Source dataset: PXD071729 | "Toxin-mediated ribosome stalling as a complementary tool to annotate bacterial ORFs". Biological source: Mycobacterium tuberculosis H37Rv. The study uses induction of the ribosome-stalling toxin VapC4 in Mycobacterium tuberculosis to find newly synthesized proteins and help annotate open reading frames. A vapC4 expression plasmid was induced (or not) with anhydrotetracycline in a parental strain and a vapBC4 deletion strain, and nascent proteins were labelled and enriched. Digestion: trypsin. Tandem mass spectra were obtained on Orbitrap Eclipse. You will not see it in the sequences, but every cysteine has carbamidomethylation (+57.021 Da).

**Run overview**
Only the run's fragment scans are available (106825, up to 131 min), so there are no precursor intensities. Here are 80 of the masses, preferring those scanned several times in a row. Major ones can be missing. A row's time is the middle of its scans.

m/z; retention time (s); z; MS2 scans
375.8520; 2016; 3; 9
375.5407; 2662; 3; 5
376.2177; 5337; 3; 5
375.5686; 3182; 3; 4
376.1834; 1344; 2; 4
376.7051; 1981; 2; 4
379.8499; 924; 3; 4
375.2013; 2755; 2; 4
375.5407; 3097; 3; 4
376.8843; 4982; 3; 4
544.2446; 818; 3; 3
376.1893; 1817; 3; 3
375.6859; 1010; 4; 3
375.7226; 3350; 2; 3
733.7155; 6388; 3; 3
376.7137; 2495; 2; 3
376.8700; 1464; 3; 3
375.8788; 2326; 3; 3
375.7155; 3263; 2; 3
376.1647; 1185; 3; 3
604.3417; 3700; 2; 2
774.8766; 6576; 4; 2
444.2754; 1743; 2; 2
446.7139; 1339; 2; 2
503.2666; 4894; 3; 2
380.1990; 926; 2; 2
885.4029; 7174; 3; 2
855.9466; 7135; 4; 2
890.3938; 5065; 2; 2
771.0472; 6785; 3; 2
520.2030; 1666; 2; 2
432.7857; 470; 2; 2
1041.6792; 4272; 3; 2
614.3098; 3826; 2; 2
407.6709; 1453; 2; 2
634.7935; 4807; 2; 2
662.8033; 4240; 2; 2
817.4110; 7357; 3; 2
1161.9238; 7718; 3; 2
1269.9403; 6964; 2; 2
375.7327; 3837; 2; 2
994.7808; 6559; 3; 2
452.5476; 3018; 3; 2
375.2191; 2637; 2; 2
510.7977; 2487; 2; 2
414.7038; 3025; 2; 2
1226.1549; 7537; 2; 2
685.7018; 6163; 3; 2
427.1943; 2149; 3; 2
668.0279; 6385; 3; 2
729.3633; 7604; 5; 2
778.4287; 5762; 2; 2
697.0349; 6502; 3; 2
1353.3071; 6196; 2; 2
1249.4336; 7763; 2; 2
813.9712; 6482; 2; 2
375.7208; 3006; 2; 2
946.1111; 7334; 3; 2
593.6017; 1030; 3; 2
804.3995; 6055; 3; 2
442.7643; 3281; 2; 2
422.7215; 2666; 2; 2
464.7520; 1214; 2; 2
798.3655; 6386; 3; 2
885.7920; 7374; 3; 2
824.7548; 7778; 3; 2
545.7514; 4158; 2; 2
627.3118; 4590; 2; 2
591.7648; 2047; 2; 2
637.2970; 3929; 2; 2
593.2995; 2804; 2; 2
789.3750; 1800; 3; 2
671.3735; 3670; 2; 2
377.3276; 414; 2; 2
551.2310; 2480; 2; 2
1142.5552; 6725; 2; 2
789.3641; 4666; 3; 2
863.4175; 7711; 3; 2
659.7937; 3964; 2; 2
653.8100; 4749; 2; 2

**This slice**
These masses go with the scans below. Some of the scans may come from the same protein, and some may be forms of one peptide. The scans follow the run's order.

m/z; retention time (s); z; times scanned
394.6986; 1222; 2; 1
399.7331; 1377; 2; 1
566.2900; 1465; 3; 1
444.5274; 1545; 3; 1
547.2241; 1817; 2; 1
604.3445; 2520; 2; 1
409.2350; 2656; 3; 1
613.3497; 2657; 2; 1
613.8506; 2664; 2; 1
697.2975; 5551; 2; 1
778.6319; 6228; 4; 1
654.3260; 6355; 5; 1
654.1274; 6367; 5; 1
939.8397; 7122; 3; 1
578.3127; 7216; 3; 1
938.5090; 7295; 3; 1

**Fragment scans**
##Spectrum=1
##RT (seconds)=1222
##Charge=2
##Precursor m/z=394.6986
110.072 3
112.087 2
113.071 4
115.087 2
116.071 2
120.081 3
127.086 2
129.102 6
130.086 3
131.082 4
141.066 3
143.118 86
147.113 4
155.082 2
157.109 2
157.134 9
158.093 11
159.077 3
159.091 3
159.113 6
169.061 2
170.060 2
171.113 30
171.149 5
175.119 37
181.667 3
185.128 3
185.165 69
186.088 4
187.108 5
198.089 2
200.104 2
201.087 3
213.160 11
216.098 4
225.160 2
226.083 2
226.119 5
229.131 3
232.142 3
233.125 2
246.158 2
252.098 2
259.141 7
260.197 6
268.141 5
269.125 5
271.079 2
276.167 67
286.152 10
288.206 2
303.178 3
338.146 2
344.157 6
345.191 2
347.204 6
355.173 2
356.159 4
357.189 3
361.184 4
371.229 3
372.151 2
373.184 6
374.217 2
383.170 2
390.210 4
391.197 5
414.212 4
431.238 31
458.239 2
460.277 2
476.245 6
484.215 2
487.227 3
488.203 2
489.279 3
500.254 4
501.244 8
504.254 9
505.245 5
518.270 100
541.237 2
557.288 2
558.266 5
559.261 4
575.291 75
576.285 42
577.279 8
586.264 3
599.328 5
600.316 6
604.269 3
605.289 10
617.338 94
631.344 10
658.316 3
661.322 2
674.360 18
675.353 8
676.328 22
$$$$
Marked peaks: 175.12 [y1 +R]; 232.14 [y2 +G]; 303.18 [y3 +A]; 390.21 [y4 +S]; 505.25 [y5 +D]; 675.35 [y7 +GL]; 157.11 [y1-H2O]; 158.09 [y1-NH3]; 286.15 [y3-NH3]; 373.18 [y4-NH3]; 487.23 [y5-H2O]; 488.20 [y5-NH3]; 600.32 [y6-H2O]; 658.32 [y7-NH3]; 112.09 [imm R-NH3]
Rank 1: (+42.01)-AGLDSAGR (high, 90%)
From: Uncharacterized protein (ERS007661_03053, A0A655AM65)
Another precursor seems to contribute: IAEETAR (2+), giving 185.13 [b2]; 246.16 [y2]; 347.20 [y3]; 476.25 [y4]; 605.29 [y5]; 676.33 [y6]

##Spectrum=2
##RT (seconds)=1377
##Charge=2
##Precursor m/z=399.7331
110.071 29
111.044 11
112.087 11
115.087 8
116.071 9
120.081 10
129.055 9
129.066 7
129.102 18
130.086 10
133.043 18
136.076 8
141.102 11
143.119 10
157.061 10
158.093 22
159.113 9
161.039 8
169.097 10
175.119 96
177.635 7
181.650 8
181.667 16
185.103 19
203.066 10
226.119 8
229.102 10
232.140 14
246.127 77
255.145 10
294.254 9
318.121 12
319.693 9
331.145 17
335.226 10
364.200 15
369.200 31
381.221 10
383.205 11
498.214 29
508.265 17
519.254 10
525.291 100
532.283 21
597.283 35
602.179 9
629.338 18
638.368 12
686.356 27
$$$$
Marked peaks: none
Rank 1: no reliable match

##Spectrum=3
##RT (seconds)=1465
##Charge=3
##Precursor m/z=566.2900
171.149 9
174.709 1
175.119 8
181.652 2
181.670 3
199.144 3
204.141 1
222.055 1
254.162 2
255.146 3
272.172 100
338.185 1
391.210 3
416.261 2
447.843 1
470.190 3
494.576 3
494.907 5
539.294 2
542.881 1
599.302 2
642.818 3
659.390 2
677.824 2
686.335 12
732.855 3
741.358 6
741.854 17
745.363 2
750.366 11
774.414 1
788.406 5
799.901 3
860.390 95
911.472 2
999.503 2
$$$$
Marked peaks: none
Rank 1: no reliable match

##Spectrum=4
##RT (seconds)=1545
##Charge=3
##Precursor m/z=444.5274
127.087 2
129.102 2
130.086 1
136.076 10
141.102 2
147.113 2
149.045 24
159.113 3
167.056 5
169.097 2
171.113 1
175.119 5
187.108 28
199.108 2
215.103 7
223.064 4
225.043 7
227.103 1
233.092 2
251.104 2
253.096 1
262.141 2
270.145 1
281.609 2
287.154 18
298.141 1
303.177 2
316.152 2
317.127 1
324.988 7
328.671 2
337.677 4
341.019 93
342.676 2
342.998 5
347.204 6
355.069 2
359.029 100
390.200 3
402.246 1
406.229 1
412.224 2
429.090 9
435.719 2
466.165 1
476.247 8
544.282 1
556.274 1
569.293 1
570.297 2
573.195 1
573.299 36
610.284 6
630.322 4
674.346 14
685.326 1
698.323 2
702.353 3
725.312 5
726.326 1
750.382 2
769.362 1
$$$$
Marked peaks: 147.11 [y1 +K]; 406.23 [y4 +SAT]; 569.29 [y5 +Y]; 328.67 [y6 2+ +S]; 233.09 [b2 +MT]; 129.10 [y1-H2O]; 130.09 [y1-NH3]; 136.08 [imm Y]
Rank 1: MTADCPSYSATK (low, 50%)
From: Uncharacterized protein (ERS027659_00100, A0A654ZQ00), if the peptide is right
Another precursor seems to contribute: DVTPEATR (2+), giving 175.12 [y1]; 215.10 [b2]; 316.15 [b3]; 347.20 [y3]; 476.25 [y4]; 573.30 [y5]; 674.35 [y6]

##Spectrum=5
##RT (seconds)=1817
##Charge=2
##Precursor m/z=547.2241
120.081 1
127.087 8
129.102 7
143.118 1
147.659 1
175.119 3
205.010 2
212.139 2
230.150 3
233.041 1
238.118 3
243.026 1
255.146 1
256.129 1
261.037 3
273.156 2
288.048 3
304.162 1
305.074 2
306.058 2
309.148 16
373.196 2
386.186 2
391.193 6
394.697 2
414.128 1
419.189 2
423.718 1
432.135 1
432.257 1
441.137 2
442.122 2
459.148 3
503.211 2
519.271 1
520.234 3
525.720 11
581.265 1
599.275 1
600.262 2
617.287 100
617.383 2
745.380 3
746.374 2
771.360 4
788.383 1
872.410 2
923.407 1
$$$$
Marked peaks: none
Rank 1: unknown

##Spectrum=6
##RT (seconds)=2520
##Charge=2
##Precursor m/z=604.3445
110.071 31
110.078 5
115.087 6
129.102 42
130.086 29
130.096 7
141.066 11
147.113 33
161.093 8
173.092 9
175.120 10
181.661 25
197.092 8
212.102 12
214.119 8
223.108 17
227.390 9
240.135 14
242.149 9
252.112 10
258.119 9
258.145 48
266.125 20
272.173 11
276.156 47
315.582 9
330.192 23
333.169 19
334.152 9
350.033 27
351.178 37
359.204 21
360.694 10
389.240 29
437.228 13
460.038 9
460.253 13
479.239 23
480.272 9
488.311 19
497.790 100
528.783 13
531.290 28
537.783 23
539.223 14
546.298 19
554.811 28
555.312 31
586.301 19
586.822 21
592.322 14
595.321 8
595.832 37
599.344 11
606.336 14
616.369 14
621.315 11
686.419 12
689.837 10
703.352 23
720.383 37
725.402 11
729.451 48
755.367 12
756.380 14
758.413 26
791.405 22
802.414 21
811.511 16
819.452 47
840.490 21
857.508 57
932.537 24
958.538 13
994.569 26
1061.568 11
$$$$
Marked peaks: 147.11 [y1 +K]; 276.16 [y2 +E]; 389.24 [y3 +I]; 488.31 [y4 +V]; 616.37 [y5 +Q]; 729.45 [y6 +L]; 857.51 [y7 +Q]; 994.57 [y8 +H]; 497.79 [y8 2+]; 554.81 [y9 2+ +N]; 214.12 [b2 +VN]; 351.18 [b3 +H]; 479.24 [b4 +Q]; 592.32 [b5 +L]; 720.38 [b6 +Q]; 360.69 [b6 2+]; 819.45 [b7 +V]; 932.54 [b8 +I]; 1061.57 [b9 +E]; 531.29 [b9 2+]; 129.10 [y1-H2O]; 130.09 [y1-NH3]; 258.15 [y2-H2O]; 599.34 [y5-NH3]; 840.49 [y7-NH3]; 546.30 [y9-NH3 2+]; 197.09 [b2-NH3]; 333.17 [b3-H2O]; 334.15 [b3-NH3]; 703.35 [b6-NH3]; 802.41 [b7-NH3]; 595.83 [parent-NH3 2+]; 242.15 [int. QL]; 252.11 [int. NH]; 266.13 [int. HQ]; 110.07 [imm H]; 555.31 [y9 2+ M+1]
Rank 1: VNHQLQVIEK (very high, 99%)
From: Uncharacterized protein (Rv0108c, O53630)
Another precursor seems to contribute: GTAANQDGHTVNIATPSR (3+), giving 175.12 [y1]; 359.20 [y3]; 460.25 [y4]; 758.41 [y7]; 958.54 [y9]

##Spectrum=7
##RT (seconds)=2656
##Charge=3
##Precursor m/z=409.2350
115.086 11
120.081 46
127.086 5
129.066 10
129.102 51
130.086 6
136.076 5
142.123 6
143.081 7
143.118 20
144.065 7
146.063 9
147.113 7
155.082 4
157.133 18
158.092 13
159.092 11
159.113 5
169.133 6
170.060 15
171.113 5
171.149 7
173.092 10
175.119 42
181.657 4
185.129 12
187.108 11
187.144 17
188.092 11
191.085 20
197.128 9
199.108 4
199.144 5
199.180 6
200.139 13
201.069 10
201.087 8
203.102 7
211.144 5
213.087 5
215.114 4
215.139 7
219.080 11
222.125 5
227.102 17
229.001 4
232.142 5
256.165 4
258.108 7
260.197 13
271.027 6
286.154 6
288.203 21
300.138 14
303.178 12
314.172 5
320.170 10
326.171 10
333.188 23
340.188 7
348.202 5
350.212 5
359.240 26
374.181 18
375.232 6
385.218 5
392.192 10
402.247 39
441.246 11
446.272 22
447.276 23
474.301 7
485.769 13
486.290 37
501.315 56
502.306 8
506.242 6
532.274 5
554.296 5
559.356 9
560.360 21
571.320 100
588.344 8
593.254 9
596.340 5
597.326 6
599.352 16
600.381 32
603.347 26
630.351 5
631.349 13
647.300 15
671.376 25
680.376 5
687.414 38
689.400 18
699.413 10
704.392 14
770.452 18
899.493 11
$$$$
Marked peaks: 175.12 [y1 +R]; 359.24 [y3 +IA]; 571.32 [y5 +PD]; 699.41 [y6 +K]; 350.21 [y6 2+]; 770.45 [y7 +A]; 899.49 [y8 +E]; 485.77 [y9 2+ +A]; 143.08 [b2 +AA]; 256.17 [b3 +L]; 158.09 [y1-NH3]; 554.30 [y5-NH3]; 441.25 [y8-H2O 2+]; 115.09 [a2]; 314.17 [int. LAE]; 326.17 [int. PDI]
Rank 1: AALAEAKPDIAR (very high, 99%)
From: Transcription antitermination protein NusB (nusB, P9WIV1)
Another precursor seems to contribute: GAELLGTR (2+), giving 129.07 [b2]; 258.11 [b3]; 333.19 [y3]; 446.27 [y4]; 559.36 [y5]

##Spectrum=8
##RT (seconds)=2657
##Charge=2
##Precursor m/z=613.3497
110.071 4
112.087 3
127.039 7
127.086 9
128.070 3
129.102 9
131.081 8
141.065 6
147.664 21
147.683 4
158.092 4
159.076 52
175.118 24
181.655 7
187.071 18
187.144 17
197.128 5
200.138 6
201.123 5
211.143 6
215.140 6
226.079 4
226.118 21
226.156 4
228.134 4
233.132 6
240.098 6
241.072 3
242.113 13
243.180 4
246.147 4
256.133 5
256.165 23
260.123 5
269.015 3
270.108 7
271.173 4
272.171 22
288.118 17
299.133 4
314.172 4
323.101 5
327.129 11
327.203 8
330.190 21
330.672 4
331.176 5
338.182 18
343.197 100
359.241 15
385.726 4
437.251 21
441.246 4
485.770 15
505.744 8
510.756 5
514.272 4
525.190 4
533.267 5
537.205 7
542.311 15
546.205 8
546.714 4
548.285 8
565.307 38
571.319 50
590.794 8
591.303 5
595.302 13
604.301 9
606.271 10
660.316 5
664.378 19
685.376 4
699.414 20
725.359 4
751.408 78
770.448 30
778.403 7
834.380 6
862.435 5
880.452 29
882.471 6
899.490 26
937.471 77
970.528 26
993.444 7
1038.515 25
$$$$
The same neutral mass as scan 7, in a different charge state and at about the same time. Recurring here: scan 7's b3, y1, y3, y5, y6, y7, y8 and y9 2+.
Marked peaks: 175.12 [y1 +R]; 359.24 [y3 +IA]; 571.32 [y5 +PD]; 699.41 [y6 +K]; 770.45 [y7 +A]; 385.73 [y7 2+]; 899.49 [y8 +E]; 970.53 [y9 +A]; 485.77 [y9 2+]; 542.31 [y10 2+ +L]; 256.17 [b3 +AAL]; 327.20 [b4 +A]; 158.09 [y1-NH3]; 882.47 [y8-NH3]; 441.25 [y8-H2O 2+]; 314.17 [int. LAE]; 112.09 [imm R-NH3]
Rank 1: AALAEAKPDIAR (very high, 99%)
From: Transcription antitermination protein NusB (nusB, P9WIV1)

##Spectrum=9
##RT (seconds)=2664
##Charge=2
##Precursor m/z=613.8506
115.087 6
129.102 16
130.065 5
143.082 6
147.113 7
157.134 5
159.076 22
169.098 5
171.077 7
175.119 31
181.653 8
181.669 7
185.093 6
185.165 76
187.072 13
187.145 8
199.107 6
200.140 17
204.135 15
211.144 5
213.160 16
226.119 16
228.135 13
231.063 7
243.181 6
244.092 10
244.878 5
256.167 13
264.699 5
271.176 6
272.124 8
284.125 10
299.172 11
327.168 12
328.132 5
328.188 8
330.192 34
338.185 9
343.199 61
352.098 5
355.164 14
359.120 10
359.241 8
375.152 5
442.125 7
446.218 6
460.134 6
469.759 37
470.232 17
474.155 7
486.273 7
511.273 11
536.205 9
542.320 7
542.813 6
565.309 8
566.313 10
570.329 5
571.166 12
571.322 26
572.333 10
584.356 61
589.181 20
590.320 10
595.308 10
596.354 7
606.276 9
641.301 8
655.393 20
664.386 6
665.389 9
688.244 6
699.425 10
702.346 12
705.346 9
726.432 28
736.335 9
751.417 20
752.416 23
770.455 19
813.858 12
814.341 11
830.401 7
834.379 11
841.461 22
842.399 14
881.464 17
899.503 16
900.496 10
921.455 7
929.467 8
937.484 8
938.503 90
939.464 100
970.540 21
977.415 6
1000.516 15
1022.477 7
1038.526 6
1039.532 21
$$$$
Marked peaks: 175.12 [y1 +R]; 359.24 [y3 +IA]; 571.32 [y5 +PD]; 699.43 [y6 +K]; 770.46 [y7 +A]; 899.50 [y8 +E]; 970.54 [y9 +A]; 542.32 [y10 2+ +L]; 143.08 [b2 +AA]; 256.17 [b3 +L]; 328.19 [b7 2+]; 752.42 [b8 +P]; 115.09 [a2]
Rank 1: AALAEAKPDIAR as its M+1 isotope (high, 90%)
From: Transcription antitermination protein NusB (nusB, P9WIV1)

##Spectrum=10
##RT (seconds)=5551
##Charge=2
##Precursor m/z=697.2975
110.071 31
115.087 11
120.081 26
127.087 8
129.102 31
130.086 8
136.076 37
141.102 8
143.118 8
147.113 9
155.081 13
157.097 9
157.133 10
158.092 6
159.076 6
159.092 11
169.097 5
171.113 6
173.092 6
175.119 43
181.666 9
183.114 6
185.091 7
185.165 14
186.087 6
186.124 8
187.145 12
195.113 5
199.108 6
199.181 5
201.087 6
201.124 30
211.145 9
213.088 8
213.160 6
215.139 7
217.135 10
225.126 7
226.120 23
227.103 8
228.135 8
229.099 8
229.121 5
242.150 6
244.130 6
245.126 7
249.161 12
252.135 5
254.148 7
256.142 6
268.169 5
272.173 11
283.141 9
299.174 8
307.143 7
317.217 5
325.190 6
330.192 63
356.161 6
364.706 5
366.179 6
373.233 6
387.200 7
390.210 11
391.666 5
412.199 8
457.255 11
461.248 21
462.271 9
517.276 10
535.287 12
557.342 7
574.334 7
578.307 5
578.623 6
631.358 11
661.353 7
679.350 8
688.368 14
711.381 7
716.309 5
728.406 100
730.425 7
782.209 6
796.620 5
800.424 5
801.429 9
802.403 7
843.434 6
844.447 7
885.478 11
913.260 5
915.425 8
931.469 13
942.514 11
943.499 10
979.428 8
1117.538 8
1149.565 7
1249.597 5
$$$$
Marked peaks: none
Rank 1: unassigned

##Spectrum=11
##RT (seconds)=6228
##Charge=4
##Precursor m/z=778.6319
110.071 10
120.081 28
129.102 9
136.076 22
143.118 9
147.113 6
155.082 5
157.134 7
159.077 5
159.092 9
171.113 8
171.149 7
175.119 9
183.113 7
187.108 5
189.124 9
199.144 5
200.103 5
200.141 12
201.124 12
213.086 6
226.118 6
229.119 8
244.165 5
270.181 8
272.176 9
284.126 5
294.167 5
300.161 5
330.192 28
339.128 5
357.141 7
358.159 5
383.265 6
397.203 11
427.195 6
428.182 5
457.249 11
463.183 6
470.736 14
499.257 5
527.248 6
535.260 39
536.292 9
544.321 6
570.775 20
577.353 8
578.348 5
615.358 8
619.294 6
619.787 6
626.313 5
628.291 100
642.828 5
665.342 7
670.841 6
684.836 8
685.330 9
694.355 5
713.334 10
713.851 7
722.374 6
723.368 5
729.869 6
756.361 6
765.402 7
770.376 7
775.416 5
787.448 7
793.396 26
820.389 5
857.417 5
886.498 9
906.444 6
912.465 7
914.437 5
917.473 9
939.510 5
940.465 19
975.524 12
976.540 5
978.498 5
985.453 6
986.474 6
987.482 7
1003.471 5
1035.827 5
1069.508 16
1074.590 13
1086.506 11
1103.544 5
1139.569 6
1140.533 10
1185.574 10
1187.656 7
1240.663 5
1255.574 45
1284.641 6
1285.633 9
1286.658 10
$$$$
Marked peaks: 147.11 [y1 +K]; 985.45 [y9]; 1086.51 [y10 +T]; 1185.57 [y11 +V]; 1284.64 [y12 +V]; 642.83 [y12 2+]; 857.42 [y17 2+]; 987.48 [y19 2+ +YP]; 129.10 [y1-H2O]; 272.18 [a2]; 110.07 [imm H]; 136.08 [imm Y]; 159.09 [imm W]; 1285.63 [y12 M+1]
Rank 1: WLVN(+0.98)GHETTVYPGSDAVVVTATEHAEAEK (low, 40%) or WLVNGHETTVYPGSDAVVVTATEHAEAEK as its M+1 isotope (very low, 35%)
From: Uncharacterized protein Rv2302 (Rv2302, P9WLD5), if the peptide is right

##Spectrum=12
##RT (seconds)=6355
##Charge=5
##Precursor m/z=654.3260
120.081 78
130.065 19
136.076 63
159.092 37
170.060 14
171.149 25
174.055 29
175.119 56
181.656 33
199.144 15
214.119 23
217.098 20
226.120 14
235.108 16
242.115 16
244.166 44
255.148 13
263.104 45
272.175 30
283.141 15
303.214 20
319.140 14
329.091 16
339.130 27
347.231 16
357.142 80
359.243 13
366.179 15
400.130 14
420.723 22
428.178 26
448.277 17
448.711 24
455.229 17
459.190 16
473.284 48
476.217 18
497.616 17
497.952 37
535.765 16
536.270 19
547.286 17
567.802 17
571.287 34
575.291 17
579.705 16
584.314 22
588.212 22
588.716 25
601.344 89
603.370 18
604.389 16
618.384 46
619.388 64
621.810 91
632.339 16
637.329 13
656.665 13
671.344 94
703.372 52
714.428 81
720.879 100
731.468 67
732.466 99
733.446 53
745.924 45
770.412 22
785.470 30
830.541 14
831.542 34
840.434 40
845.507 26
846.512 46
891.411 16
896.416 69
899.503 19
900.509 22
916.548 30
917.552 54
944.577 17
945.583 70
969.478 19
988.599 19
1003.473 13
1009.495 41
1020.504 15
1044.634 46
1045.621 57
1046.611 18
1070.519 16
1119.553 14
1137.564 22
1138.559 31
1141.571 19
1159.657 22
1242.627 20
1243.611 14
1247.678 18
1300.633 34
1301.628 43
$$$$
Marked peaks: 175.12 [y1 +R]; 303.21 [y2 +K]; 632.34 [y5 +EAE]; 703.37 [y6 +A]; 840.43 [y7 +H]; 420.72 [y7 2+]; 969.48 [y8 +E]; 1070.52 [y9 +T]; 535.77 [y9 2+]; 1141.57 [y10 +A]; 571.29 [y10 2+]; 1242.63 [y11 +T]; 621.81 [y11 2+]; 671.34 [y12 2+ +V]; 720.88 [y13 2+ +V]; 770.41 [y14 2+ +V]; 1137.56 [b10]; 1300.63 [b11 +Y]; 1020.50 [b9-H2O]; 1119.55 [b10-H2O]; 272.18 [a2]; 242.12 [int. PGS]; 357.14 [int. PGSD]; 428.18 [int. PGSDA]; 136.08 [imm Y]; 159.09 [imm W]; 536.27 [y9 2+ M+1]; 1138.56 [b10 M+1]; 1301.63 [b11 M+1]
Rank 1: WLVNGHETTVYPGSDAVVVTATEHAEAEKR as its M+1 isotope (very low, 25%) or WLVN(+0.98)GHETTVYPGSDAVVVTATEHAEAEKR (very low, 15%)
From: Uncharacterized protein Rv2302 (Rv2302, P9WLD5), if the peptide is right

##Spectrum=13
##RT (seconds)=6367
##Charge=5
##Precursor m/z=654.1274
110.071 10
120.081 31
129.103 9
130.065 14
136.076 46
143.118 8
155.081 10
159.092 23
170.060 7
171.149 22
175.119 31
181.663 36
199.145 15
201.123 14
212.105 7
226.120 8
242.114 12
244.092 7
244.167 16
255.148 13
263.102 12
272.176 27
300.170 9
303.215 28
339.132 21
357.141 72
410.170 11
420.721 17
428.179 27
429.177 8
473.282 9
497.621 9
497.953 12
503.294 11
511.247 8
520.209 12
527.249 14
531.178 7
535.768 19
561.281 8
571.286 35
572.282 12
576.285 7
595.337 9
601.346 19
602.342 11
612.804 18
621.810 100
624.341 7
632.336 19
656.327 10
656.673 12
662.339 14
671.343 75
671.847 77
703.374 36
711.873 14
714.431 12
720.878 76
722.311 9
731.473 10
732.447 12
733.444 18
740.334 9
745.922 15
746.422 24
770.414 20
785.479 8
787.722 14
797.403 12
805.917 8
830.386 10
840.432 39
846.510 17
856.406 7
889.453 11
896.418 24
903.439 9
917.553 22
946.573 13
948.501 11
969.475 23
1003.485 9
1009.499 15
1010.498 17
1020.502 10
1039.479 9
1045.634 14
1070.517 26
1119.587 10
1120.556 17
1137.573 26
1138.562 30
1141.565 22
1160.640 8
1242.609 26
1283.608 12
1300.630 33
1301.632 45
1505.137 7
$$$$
Marked peaks: 175.12 [y1 +R]; 303.22 [y2 +K]; 503.29 [y4 +AE]; 632.34 [y5 +E]; 703.37 [y6 +A]; 840.43 [y7 +H]; 420.72 [y7 2+]; 969.48 [y8 +E]; 1070.52 [y9 +T]; 535.77 [y9 2+]; 1141.57 [y10 +A]; 571.29 [y10 2+]; 1242.61 [y11 +T]; 621.81 [y11 2+]; 671.34 [y12 2+ +V]; 720.88 [y13 2+ +V]; 770.41 [y14 2+ +V]; 805.92 [y15 2+ +A]; 656.33 [y19 3+]; 300.17 [b2 +WL]; 1137.57 [b10]; 1300.63 [b11 +Y]; 527.25 [y9-NH3 2+]; 612.80 [y11-H2O 2+]; 662.34 [y12-H2O 2+]; 711.87 [y13-H2O 2+]; 1020.50 [b9-H2O]; 511.25 [b9-NH3 2+]; 1120.56 [b10-NH3]; 1283.61 [b11-NH3]; 272.18 [a2]; 155.08 [int. PG]; 171.15 [int. VV-CO]; 199.15 [int. VV]; 201.12 [int. TV]; 242.11 [int. PGS]; 357.14 [int. PGSD]; 428.18 [int. PGSDA]; 110.07 [imm H]; 136.08 [imm Y]; 159.09 [imm W]; 671.85 [y12 2+ M+1]; 1301.63 [b11 M+1]
Rank 1: WLVNGHETTVYPGSDAVVVTATEHAEAEKR (very high, 99%)
From: Uncharacterized protein Rv2302 (Rv2302, P9WLD5)

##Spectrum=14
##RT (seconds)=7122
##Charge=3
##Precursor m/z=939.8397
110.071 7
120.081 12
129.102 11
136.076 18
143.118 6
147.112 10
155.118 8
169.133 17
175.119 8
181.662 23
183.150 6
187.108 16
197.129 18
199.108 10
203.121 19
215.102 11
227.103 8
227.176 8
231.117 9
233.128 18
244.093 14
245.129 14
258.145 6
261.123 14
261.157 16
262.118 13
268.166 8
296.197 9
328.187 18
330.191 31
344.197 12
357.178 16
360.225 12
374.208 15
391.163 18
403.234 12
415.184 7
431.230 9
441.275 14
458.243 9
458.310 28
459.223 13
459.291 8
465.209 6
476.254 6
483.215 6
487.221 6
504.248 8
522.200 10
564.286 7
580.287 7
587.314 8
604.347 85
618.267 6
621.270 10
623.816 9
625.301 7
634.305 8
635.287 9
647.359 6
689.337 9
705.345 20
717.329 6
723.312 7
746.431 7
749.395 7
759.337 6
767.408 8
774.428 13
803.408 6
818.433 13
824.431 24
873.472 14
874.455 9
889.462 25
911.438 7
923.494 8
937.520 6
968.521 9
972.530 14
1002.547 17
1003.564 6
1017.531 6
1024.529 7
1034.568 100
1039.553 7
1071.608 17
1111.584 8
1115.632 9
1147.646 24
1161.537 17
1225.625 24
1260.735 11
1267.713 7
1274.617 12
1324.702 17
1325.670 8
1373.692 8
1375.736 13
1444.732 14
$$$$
Marked peaks: 147.11 [y1 +K]; 459.29 [y4 +QLA]; 873.47 [y8]; 972.53 [y9 +V]; 1071.61 [y10 +V]; 1267.71 [y12 +PV]; 187.11 [b2 +VS]; 476.25 [b4 +VW(+3.99)]; 968.52 [b8]; 1039.55 [b9 +A]; 1225.63 [b11 +AD]; 1324.70 [b12 +V]; 824.43 [b15 2+ +PEP]; 923.49 [b17 2+ +VV]; 129.10 [y1-H2O]; 268.17 [b3-H2O]; 458.24 [b4-H2O]; 110.07 [imm H]
Rank 1: VSVW(+3.99)ELLHAADVPEPVVVDEAVQLAK (high, 90%)
From: Transcription antitermination protein NusB (nusB, P9WIV1)

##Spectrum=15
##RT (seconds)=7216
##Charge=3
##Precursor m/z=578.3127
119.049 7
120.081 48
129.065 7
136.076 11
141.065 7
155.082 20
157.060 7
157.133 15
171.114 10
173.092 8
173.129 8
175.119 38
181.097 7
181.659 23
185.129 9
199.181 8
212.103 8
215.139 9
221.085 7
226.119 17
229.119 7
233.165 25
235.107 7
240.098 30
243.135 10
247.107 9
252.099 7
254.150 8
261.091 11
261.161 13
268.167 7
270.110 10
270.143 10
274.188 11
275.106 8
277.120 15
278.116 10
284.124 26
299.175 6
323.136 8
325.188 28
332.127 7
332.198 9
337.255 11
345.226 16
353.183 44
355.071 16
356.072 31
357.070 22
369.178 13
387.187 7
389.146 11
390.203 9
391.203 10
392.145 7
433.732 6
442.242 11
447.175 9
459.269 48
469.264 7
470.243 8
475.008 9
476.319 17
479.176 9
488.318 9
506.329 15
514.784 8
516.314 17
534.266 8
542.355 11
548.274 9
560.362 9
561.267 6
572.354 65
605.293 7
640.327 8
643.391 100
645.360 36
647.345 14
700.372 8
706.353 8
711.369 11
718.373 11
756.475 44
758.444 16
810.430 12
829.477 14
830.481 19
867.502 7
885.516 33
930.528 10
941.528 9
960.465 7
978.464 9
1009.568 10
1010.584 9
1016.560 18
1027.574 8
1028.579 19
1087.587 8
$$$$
Marked peaks: none
Rank 1: not identified
Seems to contain ions of: SDFELLPTAIEEIVR (3+), giving 175.12 [y1]; 274.19 [y2]; 479.18 [b4]; 516.31 [y4]; 645.36 [y5]; 758.44 [y6]; 829.48 [y7]; 930.53 [y8]; 1027.57 [y9]

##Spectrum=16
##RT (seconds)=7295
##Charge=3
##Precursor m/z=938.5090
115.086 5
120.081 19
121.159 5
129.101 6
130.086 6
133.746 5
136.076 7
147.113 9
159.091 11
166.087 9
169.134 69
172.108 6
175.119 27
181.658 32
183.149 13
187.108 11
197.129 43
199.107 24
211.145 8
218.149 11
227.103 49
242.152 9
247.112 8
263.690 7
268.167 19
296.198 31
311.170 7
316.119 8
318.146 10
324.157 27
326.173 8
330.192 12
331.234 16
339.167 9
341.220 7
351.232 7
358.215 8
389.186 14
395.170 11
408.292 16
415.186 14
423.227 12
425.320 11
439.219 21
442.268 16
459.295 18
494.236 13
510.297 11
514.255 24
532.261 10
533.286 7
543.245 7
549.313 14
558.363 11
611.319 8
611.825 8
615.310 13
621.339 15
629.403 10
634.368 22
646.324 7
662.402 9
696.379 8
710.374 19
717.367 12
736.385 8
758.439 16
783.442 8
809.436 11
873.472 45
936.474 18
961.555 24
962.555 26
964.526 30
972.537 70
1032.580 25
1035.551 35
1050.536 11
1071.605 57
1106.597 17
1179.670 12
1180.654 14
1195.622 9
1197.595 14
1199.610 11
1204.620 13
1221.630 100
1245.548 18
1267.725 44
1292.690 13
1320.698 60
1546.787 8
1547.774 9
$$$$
Against scan 14, this peptide measures about 3.99 Da lighter. Recurring here: scan 14's b2, y1, y4, y8, y9, y10 and y12. Shifted by that mass: that scan's b8 to 964.53, b9 to 1035.55, b11 to 1221.63, b12 to 1320.70.
Marked peaks: 147.11 [y1 +K]; 218.15 [y2 +A]; 331.23 [y3 +L]; 459.30 [y4 +Q]; 558.36 [y5 +V]; 629.40 [y6 +A]; 758.44 [y7 +E]; 873.47 [y8 +D]; 972.54 [y9 +V]; 1071.61 [y10 +V]; 1267.73 [y12 +PV]; 634.37 [y12 2+]; 187.11 [b2 +VS]; 964.53 [b8]; 1035.55 [b9 +A]; 1106.60 [b10 +A]; 1221.63 [b11 +D]; 611.32 [b11 2+]; 1320.70 [b12 +V]; 1546.79 [b14 +PE]; 129.10 [y1-H2O]; 130.09 [y1-NH3]; 442.27 [y4-NH3]; 268.17 [b3-H2O]; 696.38 [b6-H2O]; 296.20 [int. PVV]; 324.16 [int. PEP]; 326.17 [int. VPE]; 341.22 [int. VQL]; 395.17 [int. HAAD]; 415.19 [int. VDEA]; 423.23 [int. VPEP]; 159.09 [imm W]; 611.83 [b11 2+ M+1]
Rank 1: VSVWELLHAADVPEPVVVDEAVQLAK (very high, 99%)
From: Transcription antitermination protein NusB (nusB, P9WIV1)

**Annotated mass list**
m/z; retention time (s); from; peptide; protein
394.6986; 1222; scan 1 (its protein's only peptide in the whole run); (+42.01)-AGLDSAGR; Uncharacterized protein (A0A655AM65) (rests on one peptide)
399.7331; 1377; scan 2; unassigned; -
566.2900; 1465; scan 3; unassigned; -
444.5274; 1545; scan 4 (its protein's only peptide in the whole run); MTADCPSYSATK (only a guess); Uncharacterized protein (A0A654ZQ00), if the peptide is right (rests on one peptide)
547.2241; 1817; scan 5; unassigned; -
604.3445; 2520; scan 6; VNHQLQVIEK; Uncharacterized protein (O53630)
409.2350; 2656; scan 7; AALAEAKPDIAR; nusB
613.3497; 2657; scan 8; AALAEAKPDIAR; nusB
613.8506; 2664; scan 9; AALAEAKPDIAR as its M+1 isotope; nusB
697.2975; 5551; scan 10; unassigned; -
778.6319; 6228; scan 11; WLVN(+0.98)GHETTVYPGSDAVVVTATEHAEAEK (only a guess); Rv2302, if the peptide is right
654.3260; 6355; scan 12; WLVNGHETTVYPGSDAVVVTATEHAEAEKR as its M+1 isotope (only a guess); Rv2302, if the peptide is right
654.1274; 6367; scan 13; WLVNGHETTVYPGSDAVVVTATEHAEAEKR; Rv2302
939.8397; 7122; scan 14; VSVW(+3.99)ELLHAADVPEPVVVDEAVQLAK; nusB
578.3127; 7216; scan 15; unassigned; -
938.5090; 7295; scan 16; VSVWELLHAADVPEPVVVDEAVQLAK; nusB

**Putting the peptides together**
- Scans 7, 8, 9, 14 and 16: 2 peptides of Transcription antitermination protein NusB (nusB, P9WIV1). These scans cover residues 39-50 and 95-120 of its 156 residues.